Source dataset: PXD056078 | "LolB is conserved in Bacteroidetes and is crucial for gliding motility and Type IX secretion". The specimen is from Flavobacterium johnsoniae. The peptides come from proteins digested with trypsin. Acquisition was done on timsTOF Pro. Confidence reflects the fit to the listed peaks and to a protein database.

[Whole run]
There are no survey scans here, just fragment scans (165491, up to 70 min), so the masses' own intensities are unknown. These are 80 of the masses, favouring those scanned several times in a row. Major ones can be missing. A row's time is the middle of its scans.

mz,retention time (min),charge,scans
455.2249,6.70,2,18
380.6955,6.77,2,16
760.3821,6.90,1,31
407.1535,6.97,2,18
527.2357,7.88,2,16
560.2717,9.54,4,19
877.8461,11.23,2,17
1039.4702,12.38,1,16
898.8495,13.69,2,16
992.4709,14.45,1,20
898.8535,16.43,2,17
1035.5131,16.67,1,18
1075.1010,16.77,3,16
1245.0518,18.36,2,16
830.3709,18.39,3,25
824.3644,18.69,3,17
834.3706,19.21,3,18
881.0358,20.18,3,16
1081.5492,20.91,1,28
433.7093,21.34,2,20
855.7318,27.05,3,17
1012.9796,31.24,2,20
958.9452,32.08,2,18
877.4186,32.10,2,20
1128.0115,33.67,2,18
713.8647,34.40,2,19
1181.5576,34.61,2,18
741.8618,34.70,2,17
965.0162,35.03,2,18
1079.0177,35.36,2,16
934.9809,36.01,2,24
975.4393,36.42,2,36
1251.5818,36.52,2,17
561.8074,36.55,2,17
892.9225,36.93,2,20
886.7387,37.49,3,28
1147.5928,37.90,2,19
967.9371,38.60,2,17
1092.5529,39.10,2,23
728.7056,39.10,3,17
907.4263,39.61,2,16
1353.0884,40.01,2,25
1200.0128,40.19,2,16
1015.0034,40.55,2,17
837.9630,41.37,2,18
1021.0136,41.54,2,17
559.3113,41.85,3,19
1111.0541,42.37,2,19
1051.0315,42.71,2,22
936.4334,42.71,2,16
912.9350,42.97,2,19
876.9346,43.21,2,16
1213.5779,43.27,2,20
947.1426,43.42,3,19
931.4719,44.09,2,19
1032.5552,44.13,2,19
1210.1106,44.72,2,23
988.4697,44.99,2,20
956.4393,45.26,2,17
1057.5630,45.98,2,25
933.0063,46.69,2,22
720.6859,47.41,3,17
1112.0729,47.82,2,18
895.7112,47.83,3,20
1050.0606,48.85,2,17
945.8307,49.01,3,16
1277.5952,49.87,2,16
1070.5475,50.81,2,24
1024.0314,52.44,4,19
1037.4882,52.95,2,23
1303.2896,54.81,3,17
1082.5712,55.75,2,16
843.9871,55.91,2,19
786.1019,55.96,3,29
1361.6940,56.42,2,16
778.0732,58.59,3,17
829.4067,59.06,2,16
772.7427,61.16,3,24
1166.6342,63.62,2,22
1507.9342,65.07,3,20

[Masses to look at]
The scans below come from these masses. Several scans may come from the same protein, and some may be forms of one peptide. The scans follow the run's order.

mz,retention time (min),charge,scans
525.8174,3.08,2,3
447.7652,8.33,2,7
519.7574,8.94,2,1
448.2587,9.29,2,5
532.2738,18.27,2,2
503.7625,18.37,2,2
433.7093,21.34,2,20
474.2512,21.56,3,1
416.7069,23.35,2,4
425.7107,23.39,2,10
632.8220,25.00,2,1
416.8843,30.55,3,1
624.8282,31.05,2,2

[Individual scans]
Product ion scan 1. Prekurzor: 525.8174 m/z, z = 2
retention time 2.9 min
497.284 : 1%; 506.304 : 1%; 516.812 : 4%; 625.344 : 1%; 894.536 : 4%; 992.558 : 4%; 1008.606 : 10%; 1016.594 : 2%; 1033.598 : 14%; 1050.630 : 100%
Assignments: p (1050.630); y8 (894.536); p-H2O++ (516.812); y6 (625.344)
Suggested sequence: RLRPAPQGR
Posterior probability: 90%

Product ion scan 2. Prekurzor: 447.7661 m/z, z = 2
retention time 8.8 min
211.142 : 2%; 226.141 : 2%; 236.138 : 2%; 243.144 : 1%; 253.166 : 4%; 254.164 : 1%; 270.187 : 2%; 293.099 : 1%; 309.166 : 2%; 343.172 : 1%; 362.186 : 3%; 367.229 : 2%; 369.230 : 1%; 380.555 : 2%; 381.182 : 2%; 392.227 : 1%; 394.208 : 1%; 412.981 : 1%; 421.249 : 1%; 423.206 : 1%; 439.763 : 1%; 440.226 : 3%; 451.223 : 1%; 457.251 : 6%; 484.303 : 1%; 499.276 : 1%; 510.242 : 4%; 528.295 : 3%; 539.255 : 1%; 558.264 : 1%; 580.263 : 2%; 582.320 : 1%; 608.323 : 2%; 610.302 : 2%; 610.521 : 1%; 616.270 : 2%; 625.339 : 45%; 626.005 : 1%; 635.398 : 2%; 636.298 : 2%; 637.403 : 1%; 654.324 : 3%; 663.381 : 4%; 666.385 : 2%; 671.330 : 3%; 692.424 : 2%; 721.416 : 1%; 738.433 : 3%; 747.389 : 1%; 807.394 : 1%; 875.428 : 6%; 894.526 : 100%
Assignments: p (894.526); y6 (625.339); y4 (457.251); b2-NH3 (253.166); b6 (663.381); y4-NH3 (440.226); y5 (528.295); y6-NH3 (608.323); a6 (635.398); b4-NH3 (421.249); internal PAPQ (394.208); y3-NH3 (343.172)
Suggested sequence: LRPAPQGR
Posterior probability: 99%

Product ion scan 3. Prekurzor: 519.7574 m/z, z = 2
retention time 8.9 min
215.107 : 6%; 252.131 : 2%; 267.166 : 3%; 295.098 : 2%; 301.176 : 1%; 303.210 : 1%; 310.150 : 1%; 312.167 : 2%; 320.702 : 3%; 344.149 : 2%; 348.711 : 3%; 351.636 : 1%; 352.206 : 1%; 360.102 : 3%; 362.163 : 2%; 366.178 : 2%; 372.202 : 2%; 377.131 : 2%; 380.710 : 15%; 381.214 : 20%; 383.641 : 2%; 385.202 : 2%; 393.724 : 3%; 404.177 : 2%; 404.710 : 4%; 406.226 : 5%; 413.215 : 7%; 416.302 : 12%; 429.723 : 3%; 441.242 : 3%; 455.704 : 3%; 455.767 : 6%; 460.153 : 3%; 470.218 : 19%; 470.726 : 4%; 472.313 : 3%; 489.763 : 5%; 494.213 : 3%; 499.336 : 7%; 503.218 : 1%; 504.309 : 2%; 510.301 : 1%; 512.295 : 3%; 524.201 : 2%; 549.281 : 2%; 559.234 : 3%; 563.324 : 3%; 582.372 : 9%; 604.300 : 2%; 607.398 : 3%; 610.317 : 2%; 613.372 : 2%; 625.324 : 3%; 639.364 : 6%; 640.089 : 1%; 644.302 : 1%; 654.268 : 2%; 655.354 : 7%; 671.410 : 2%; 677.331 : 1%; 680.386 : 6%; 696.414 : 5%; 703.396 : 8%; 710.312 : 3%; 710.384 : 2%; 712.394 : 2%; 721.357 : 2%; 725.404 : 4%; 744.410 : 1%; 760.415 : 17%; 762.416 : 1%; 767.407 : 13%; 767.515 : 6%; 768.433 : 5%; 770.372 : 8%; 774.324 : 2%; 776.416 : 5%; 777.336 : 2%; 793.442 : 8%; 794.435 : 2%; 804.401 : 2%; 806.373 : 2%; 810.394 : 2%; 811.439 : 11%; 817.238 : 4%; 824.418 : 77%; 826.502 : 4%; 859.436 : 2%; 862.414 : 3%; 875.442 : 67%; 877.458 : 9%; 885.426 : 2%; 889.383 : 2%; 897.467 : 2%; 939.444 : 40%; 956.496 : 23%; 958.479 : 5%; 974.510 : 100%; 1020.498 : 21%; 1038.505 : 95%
Assignments: p (1038.505); y7 (824.418); y8-CH4SO (875.442); y8 (939.444); y8++ (470.218); y7-CH4SO (760.415); y3 (416.302); y4-CH4SO (499.336); y4 (563.324); y2 (303.210)
Suggested sequence: VDGGM[+15.9949]M[+15.9949]LKR
Posterior probability: 95%

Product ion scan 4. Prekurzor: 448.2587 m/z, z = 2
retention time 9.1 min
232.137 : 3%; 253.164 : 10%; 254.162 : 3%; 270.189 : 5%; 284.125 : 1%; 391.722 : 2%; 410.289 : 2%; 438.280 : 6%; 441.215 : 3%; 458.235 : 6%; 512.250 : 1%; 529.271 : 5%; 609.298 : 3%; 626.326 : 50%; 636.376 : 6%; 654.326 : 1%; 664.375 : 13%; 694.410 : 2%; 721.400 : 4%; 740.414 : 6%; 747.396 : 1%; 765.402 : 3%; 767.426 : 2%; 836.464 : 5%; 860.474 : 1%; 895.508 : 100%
Against scan 2, this peptide measures about 0.99 Da heavier. Shifted by that mass: that scan's b6 to 664.375, y4 to 458.235, y5 to 529.271, y6 to 626.326.
Assignments: p (895.508); y6 (626.326); b6 (664.375); b2-NH3 (253.164); b4 (438.280); a6 (636.376); y4 (458.235); b2 (270.189); y5 (529.271); b7 (721.400); y4-NH3 (441.215); internal RP (254.162); y6-NH3 (609.298); y2 (232.137); y7-NH3 (765.402); a4 (410.289); y7++ (391.722); internal PQ[+0.9840]G (284.125); y5-NH3 (512.250)
Suggested sequence: LRPAPQ[+0.9840]GR
Posterior probability: 98%

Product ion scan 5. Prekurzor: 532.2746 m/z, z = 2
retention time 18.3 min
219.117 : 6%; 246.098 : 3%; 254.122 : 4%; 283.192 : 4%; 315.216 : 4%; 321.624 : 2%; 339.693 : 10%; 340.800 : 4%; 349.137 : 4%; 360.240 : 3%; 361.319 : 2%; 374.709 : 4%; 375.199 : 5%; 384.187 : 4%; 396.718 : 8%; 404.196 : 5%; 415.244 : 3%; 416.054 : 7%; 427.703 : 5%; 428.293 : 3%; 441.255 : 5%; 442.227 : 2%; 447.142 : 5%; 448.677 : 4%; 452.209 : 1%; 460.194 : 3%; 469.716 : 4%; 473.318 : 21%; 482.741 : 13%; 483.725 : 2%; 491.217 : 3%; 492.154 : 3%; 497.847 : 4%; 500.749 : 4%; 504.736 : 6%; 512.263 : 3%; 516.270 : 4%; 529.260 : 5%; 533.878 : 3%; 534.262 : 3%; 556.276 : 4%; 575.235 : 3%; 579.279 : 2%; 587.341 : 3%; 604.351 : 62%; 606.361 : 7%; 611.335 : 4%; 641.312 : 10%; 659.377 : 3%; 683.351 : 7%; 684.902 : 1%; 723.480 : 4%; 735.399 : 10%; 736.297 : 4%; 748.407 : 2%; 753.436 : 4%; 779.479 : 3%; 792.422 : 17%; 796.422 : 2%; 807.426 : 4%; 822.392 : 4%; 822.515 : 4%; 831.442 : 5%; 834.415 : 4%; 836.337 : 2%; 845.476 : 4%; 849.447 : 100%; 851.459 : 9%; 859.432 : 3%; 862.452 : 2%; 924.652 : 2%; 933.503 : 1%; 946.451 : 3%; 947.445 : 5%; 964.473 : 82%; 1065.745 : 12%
Against scan 3, the neutral mass is about 25.03 Da heavier. Moved by the same mass, divided by the ion's charge: scan 3's y7 to 849.447, y8 to 964.473, y8++ to 482.741.
Assignments: y7 (849.447); y8 (964.473); y4 (604.351); y3 (473.318); y6 (792.422); y8++ (482.741); y5 (735.399); y6++ (396.718); y8-NH3 (947.445); y2 (360.240); y4-NH3 (587.341); b5 (460.194); y8-H2O (946.451)
Suggested sequence: VDGGMMLK[+57.0215]R
Posterior probability: 75%

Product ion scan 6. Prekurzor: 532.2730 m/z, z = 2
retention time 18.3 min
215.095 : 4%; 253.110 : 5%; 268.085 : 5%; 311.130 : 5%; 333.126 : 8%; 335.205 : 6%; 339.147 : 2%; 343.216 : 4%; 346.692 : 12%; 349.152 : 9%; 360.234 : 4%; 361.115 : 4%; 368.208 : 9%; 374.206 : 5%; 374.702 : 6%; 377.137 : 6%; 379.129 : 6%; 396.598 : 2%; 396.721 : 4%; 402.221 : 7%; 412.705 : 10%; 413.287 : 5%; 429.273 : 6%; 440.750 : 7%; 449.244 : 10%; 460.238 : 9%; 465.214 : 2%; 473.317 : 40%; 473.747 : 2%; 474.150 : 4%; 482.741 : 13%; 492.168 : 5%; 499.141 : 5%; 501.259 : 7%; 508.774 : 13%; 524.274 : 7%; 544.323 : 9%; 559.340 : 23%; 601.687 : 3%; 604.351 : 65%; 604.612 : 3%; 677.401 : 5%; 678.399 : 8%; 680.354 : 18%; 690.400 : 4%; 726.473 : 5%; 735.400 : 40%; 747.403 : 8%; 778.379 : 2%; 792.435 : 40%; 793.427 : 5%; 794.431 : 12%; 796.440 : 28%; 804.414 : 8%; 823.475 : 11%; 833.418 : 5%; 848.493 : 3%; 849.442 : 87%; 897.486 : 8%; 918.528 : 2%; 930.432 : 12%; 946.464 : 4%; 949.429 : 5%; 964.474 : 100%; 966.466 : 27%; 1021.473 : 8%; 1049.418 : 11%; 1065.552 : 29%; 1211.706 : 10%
Compared with scan 3, the neutral mass is about 25.03 Da heavier. Moved by the same mass, divided by the ion's charge: scan 3's y7 to 849.442, y8 to 964.474, y8++ to 482.741.
Assignments: y8 (964.474); y7 (849.442); y4 (604.351); y5 (735.400); y3 (473.317); y6 (792.435); y8++ (482.741); y5++ (368.208); b4-H2O (311.130); y2 (360.234); y8-H2O (946.464); y6++ (396.721)
Suggested sequence: VDGGMMLK[+57.0215]R
Posterior probability: 75%

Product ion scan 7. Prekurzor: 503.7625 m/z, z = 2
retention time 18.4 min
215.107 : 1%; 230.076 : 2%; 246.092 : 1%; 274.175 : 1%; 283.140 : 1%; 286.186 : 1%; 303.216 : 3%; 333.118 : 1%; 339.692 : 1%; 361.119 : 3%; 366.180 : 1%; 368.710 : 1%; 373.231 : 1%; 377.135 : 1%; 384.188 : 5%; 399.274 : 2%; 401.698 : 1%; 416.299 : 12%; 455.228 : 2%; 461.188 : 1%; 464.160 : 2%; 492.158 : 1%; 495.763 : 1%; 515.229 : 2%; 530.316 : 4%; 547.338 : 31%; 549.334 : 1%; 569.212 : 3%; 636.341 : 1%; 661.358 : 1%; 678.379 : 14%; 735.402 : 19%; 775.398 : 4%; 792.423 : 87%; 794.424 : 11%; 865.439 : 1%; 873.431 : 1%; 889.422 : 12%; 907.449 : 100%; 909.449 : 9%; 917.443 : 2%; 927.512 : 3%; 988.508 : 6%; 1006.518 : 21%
Relative to scan 3, this peptide measures about 31.99 Da lighter. Recurring here: scan 3's y2 and y3. Moved by the same mass: that scan's y7 to 792.423, y8 to 907.449.
Assignments: y8 (907.449); y7 (792.423); y4 (547.338); p (1006.518); y6 (735.402); y5 (678.379); y3 (416.299); y7-NH3 (775.398); y4-NH3 (530.316); y2 (303.216); internal DGGM (361.119); y3-NH3 (399.274); internal DGG (230.076); internal GGM (246.092); y2-NH3 (286.186); y4++ (274.175); y5-NH3 (661.358); y5++ (339.692)
Suggested sequence: VDGGMMLKR
Posterior probability: 99%

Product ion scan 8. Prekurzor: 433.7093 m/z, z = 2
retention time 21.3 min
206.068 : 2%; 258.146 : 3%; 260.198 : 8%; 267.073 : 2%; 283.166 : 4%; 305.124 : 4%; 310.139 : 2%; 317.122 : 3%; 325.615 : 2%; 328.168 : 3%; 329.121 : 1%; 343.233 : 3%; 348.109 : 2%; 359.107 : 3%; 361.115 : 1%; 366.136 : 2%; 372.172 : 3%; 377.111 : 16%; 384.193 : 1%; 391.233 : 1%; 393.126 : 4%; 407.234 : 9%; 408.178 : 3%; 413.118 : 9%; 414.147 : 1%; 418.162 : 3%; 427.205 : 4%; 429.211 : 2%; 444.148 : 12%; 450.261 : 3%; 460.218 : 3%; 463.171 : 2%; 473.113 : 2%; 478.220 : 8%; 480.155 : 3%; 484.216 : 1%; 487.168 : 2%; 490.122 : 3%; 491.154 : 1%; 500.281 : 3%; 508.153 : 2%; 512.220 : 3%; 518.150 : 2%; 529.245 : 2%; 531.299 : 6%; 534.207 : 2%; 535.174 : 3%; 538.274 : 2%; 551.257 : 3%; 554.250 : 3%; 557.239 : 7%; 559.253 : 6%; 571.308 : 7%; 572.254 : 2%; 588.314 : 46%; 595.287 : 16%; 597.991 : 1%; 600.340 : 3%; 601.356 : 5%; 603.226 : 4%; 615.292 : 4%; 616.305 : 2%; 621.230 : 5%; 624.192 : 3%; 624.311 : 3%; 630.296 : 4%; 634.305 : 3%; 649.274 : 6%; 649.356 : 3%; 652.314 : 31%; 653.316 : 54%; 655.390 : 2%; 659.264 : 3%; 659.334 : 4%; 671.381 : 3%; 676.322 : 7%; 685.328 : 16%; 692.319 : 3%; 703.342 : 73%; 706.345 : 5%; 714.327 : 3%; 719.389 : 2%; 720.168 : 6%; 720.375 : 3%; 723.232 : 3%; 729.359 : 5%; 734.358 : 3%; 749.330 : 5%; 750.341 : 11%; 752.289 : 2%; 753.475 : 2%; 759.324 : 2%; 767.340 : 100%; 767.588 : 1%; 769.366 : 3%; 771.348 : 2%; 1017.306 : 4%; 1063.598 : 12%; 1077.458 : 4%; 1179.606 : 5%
Against scan 7, this peptide measures about 140.11 Da lighter. Shifted by that mass: that scan's y4 to 407.234 (y3 here), y5 to 538.274 (y4 here), y6 to 595.287 (y5 here), y7 to 652.314 (y6 here), y8 to 767.340 (y7 here).
Assignments: y7 (767.340); y7-CH4SO (703.342); y6-CH4SO (588.314); y6 (652.314); y5 (595.287); y3 (407.234); y2 (260.198); y5-CH4SO (531.299); y7-H2O (749.330); internal GGMM[+15.9949] (393.126); y3-CH4SO (343.233); y4 (538.274); internal DGGM (361.115)
Suggested sequence: VDGGMM[+15.9949]LK
Posterior probability: 85%
Close rivals: VDGGM[+15.9949]MLK (confidence 15%)

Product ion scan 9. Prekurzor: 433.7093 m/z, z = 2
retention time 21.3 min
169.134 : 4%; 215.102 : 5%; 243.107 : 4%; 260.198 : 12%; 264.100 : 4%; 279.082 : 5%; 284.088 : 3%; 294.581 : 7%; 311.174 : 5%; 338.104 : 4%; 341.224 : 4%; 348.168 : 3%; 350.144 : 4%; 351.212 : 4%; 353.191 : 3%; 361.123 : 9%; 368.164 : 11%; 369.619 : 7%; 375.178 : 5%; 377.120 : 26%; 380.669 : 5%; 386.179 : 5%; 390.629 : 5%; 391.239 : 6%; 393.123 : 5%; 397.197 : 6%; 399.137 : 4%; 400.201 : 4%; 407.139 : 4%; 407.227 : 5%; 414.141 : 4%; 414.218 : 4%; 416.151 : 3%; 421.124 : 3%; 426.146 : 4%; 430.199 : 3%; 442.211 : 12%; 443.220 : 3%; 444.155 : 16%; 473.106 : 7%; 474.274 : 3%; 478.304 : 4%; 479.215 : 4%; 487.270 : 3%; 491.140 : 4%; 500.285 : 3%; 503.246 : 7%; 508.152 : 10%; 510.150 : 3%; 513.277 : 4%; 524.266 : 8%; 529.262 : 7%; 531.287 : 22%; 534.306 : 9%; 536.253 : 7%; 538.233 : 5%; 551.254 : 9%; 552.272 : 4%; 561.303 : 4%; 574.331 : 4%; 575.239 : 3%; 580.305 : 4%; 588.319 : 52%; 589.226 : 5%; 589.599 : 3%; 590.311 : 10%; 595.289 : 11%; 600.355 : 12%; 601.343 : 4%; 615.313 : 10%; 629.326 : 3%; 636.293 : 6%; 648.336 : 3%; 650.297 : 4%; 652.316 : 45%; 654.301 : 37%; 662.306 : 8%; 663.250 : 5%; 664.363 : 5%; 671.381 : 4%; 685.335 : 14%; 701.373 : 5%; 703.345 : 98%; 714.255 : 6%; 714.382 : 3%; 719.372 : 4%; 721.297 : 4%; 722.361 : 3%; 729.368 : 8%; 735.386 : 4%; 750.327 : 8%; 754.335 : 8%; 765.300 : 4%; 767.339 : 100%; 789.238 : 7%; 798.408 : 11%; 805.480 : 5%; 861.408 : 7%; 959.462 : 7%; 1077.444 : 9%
The same precursor as scan 8 and at about the same time. A modification may sit on another residue here, which would move the fragments between the two sites. The peaks in common include that scan's y2, y5, y6 and y7.
Assignments: y7 (767.339); y7-CH4SO (703.345); y6-CH4SO (588.319); y6 (652.316); y2 (260.198); y5 (595.289); y7-NH3 (750.327); y3 (391.239); b2 (215.102); internal GGM[+15.9949]M (393.123); y4-CH4SO (474.274)
Suggested sequence: VDGGM[+15.9949]MLK
Posterior probability: 60%
Close rivals: VDGGMM[+15.9949]LK (confidence 40%)

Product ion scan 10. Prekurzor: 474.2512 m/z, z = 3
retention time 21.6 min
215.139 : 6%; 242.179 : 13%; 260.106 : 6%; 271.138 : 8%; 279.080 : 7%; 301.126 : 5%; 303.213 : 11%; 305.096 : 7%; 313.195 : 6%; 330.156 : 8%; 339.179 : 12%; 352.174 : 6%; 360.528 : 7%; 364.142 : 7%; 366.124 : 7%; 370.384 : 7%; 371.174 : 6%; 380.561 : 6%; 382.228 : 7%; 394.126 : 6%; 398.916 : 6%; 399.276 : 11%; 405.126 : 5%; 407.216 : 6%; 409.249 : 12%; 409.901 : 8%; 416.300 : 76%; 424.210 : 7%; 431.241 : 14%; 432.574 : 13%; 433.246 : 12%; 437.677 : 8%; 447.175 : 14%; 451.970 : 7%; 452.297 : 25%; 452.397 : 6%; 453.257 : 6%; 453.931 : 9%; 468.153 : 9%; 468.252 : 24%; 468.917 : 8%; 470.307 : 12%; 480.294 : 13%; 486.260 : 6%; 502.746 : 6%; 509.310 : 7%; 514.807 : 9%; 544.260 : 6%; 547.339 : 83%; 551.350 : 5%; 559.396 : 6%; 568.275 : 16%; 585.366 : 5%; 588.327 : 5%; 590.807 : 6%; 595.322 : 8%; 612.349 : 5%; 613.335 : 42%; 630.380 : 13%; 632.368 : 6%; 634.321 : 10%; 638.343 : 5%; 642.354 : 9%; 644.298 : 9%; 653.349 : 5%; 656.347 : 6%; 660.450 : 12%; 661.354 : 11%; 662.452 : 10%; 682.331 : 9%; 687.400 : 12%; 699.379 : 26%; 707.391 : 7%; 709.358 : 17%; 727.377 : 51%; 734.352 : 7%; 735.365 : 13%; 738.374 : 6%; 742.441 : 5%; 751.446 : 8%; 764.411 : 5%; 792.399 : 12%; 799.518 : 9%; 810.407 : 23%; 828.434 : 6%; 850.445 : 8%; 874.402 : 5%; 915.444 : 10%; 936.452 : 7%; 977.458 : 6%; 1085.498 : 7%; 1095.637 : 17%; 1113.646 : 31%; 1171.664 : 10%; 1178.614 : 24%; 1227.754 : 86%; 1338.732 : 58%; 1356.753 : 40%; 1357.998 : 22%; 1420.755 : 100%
Compared with scan 7, this peptide measures about 414.22 Da heavier. Shared peaks include that scan's y2, y3 and y4.
Assignments: y4 (547.339); y3 (416.300); b7 (727.377); b5 (613.335); a7 (699.379); p-H2O+++ (468.252); y10 (1178.614); b8-CH4SO (810.407); b7-H2O (709.358); y11+++ (431.241); y5-CH4SO (630.380); b4-H2O (480.294); y5-NH3++ (339.179); y6-CH4SO (687.400); y3-NH3 (399.276); y2 (303.213); b5-H2O (595.322); a2 (215.139); y9-H2O++ (502.746); b8 (874.402)
Suggested sequence: EIRVDGGM[+15.9949]MLKR
Posterior probability: 98%

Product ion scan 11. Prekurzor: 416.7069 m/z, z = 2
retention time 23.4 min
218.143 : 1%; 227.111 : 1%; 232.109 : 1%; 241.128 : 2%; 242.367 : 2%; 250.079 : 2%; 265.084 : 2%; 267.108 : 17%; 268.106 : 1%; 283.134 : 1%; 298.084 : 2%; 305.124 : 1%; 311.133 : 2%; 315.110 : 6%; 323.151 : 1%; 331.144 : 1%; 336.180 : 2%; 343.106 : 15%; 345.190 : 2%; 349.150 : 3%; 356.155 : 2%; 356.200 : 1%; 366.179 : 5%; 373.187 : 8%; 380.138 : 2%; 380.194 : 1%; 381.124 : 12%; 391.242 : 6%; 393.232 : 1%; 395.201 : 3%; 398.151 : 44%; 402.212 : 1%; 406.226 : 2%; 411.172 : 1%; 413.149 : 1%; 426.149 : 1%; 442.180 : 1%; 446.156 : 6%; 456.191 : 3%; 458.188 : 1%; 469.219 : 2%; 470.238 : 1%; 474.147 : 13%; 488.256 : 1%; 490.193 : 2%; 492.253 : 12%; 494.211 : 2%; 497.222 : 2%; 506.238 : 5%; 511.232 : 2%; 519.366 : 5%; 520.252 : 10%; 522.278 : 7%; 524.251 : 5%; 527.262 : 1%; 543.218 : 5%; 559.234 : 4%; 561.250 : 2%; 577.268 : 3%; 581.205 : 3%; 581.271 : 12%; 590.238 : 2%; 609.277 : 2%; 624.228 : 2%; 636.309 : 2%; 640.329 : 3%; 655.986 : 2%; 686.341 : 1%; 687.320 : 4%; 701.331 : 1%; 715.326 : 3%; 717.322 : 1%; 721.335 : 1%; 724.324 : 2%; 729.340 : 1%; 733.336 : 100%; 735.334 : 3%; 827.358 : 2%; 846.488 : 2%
Assignments: y7 (733.336); internal D[-18.0106]GGM (343.106); y4 (522.278); y3 (391.242); y7-H2O (715.326); y6 (636.309); b4 (311.133); b5 (442.180)
Suggested sequence: VD[-18.0106]GGMMLK
Posterior probability: 85%

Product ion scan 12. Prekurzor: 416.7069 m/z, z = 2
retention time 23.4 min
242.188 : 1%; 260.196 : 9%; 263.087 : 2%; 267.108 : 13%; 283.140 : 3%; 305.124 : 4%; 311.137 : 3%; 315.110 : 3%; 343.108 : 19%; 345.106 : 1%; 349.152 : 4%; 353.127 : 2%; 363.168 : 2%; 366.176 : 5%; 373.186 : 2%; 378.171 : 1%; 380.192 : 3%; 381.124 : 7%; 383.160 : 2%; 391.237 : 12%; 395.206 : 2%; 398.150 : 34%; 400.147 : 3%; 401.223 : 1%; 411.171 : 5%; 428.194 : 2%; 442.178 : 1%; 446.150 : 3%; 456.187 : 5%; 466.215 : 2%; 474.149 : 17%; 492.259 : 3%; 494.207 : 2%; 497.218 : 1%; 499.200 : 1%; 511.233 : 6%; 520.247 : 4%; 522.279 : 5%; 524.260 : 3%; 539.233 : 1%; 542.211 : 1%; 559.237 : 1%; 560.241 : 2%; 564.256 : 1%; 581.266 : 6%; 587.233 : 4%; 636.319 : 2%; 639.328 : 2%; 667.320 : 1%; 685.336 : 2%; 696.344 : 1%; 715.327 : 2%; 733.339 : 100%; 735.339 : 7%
The same precursor as scan 11 and at about the same time. Shared peaks include scan 11's b4, b5, y3, y4, y6 and y7.
Assignments: y7 (733.339); internal D[-18.0106]GGM (343.108); y3 (391.237); y2 (260.196); y4 (522.279); a4 (283.140); b4 (311.137); y7-H2O (715.327); internal MM (263.087); y6 (636.319); b5 (442.178); y2-H2O (242.188)
Suggested sequence: VD[-18.0106]GGMMLK
Posterior probability: 90%

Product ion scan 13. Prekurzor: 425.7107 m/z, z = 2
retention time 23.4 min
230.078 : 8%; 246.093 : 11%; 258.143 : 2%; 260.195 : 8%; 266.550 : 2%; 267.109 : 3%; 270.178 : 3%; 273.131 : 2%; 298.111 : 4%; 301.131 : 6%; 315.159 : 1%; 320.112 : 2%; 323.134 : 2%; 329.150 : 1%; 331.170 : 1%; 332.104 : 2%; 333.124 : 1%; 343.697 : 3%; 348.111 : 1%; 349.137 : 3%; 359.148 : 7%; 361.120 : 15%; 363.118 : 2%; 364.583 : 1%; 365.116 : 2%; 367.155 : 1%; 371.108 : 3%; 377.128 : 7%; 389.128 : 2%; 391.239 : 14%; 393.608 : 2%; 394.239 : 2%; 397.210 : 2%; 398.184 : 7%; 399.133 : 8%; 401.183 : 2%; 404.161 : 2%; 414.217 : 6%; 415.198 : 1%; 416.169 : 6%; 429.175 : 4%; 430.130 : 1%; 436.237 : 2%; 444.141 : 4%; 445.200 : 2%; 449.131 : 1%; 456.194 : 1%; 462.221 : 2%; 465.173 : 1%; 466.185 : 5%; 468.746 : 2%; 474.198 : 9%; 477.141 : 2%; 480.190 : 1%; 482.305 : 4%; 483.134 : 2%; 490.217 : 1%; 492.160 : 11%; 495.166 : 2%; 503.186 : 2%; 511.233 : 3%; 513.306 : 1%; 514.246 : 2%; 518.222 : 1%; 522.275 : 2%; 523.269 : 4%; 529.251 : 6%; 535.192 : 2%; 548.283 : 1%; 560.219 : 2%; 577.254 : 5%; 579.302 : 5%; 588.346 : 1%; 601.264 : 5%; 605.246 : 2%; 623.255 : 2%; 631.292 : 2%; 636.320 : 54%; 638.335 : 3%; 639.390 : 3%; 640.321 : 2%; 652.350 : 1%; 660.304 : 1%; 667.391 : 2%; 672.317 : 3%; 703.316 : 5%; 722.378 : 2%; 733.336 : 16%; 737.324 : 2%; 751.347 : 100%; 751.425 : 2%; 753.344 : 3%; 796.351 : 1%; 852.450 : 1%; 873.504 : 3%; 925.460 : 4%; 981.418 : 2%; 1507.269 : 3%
Against scan 8, this peptide measures about 16.00 Da lighter. The peaks in common include scan 8's y2. Moved by the same mass: scan 8's y3 to 391.239, y4 to 522.275, y5 to 579.302, y6 to 636.320, y7 to 751.347.
Assignments: y7 (751.347); y6 (636.320); y7-H2O (733.336); internal DGGM (361.120); y3 (391.239); internal DGG (230.078); y2 (260.195); internal GGMM (377.128); y5 (579.302); y4 (522.275); internal GMM (320.112); b4 (329.150)
Suggested sequence: VDGGMMLK
Posterior probability: 99%

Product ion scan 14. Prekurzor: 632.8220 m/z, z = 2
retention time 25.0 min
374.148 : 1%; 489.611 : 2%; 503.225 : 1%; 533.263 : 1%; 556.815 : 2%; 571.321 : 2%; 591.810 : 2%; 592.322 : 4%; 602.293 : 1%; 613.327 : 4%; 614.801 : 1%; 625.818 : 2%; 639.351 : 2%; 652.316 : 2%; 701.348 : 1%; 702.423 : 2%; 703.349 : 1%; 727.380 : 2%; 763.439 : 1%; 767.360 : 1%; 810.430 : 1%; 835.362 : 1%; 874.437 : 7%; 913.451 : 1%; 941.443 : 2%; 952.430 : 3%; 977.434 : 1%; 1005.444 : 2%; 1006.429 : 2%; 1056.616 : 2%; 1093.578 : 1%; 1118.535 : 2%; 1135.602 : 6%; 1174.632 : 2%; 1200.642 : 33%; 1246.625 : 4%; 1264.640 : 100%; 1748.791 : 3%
Assignments: p (1264.640); y10 (1135.602); b5 (613.327); b7 (727.380); b9 (1005.444); b10 (1118.535); y6 (652.316); y7-CH4SO (703.349); b9++ (503.225)
Suggested sequence: EIRVDGGMM[+15.9949]LK
Posterior probability: 45%
Close rivals: EIRVDGGM[+15.9949]MLK (confidence 40%)

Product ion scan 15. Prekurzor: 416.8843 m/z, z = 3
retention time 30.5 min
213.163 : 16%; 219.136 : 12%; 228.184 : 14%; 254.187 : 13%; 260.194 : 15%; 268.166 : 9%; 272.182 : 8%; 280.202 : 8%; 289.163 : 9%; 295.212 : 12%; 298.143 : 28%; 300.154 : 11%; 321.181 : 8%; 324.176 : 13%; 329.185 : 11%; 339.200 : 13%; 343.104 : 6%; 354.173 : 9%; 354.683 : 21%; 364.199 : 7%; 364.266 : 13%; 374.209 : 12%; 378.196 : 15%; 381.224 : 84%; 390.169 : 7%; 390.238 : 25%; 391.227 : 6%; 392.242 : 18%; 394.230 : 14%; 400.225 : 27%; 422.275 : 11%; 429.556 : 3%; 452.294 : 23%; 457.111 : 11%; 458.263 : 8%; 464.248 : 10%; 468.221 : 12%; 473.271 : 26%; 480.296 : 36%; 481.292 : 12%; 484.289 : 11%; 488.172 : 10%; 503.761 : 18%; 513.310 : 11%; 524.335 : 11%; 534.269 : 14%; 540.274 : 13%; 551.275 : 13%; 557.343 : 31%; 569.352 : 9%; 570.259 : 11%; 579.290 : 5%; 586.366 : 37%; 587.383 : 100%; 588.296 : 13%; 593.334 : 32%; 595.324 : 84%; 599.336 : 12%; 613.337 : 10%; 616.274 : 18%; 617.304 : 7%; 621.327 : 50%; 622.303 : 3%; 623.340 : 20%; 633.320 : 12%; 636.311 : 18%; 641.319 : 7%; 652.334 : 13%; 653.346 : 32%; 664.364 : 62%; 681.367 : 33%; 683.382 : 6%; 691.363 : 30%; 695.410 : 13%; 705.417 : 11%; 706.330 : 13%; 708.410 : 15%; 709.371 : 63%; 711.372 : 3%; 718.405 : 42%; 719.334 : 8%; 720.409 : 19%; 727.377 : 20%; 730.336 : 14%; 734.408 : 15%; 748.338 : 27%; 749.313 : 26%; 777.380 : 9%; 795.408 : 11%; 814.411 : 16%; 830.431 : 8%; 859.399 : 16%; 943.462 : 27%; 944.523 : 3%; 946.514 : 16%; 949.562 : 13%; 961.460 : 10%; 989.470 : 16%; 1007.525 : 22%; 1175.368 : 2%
Relative to scan 13, this peptide measures about 398.22 Da heavier. Shared peaks include that scan's y2, y5 and y6. Moved by the same mass: that scan's b4 to 727.377 (b7 here).
Assignments: b3-H2O (381.224); b5-H2O (595.324); b7-H2O (709.371); b4-H2O (480.296); b7 (727.377); y9++ (503.761); y6 (636.311); b9 (989.470); y2 (260.194); b6-H2O (652.334); y3-NH3 (374.209); internal IRVD (484.289); b5 (613.337); a9 (961.460); y5 (579.290)
Suggested sequence: EIRVDGGMMLK
Posterior probability: 90%

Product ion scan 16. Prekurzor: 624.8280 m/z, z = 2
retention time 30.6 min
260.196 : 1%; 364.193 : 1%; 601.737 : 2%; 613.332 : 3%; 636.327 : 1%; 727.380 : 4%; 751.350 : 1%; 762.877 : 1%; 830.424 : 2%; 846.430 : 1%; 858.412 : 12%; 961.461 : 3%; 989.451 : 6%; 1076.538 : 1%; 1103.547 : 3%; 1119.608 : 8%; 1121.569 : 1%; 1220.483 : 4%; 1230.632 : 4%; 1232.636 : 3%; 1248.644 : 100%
The same neutral mass as scan 15, at another charge and at about the same time. Shared peaks include that scan's b5, b7, b9 and y2.
Assignments: p (1248.644); b8 (858.412); y10 (1119.608); b9 (989.451); b7 (727.380); a9 (961.461); b5 (613.332); a8 (830.424); y7 (751.350); b7++ (364.193); y6 (636.327); y2 (260.196)
Suggested sequence: EIRVDGGMMLK
Posterior probability: 99%

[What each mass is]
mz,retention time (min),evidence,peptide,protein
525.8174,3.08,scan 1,RLRPAPQGR,rplV
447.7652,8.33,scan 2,LRPAPQGR,rplV
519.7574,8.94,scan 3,VDGGM[+15.9949]M[+15.9949]LKR,rplV
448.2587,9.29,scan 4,LRPAPQ[+0.9840]GR,rplV
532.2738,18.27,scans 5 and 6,VDGGMMLK[+57.0215]R (uncertain),"rplV, if the peptide is right"
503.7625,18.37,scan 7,VDGGMMLKR,rplV
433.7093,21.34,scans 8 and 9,VDGGMM[+15.9949]LK (site uncertain),rplV
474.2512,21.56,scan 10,EIRVDGGM[+15.9949]MLKR,rplV
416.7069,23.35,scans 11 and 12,VD[-18.0106]GGMMLK,rplV
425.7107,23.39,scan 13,VDGGMMLK,rplV
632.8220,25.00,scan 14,EIRVDGGMM[+15.9949]LK (site uncertain),rplV
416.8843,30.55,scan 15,EIRVDGGMMLK,rplV
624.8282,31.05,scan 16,EIRVDGGMMLK,rplV

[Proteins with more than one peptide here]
- Scans 1, 2, 3, 4, 7, 8, 9, 10, 11, 12, 13, 14, 15 and 16: 6 peptides of Large ribosomal subunit protein uL22 (rplV, A5FMZ5). These scans cover residues 93-112 of its 137 residues. Scans 5 and 6 may belong here too.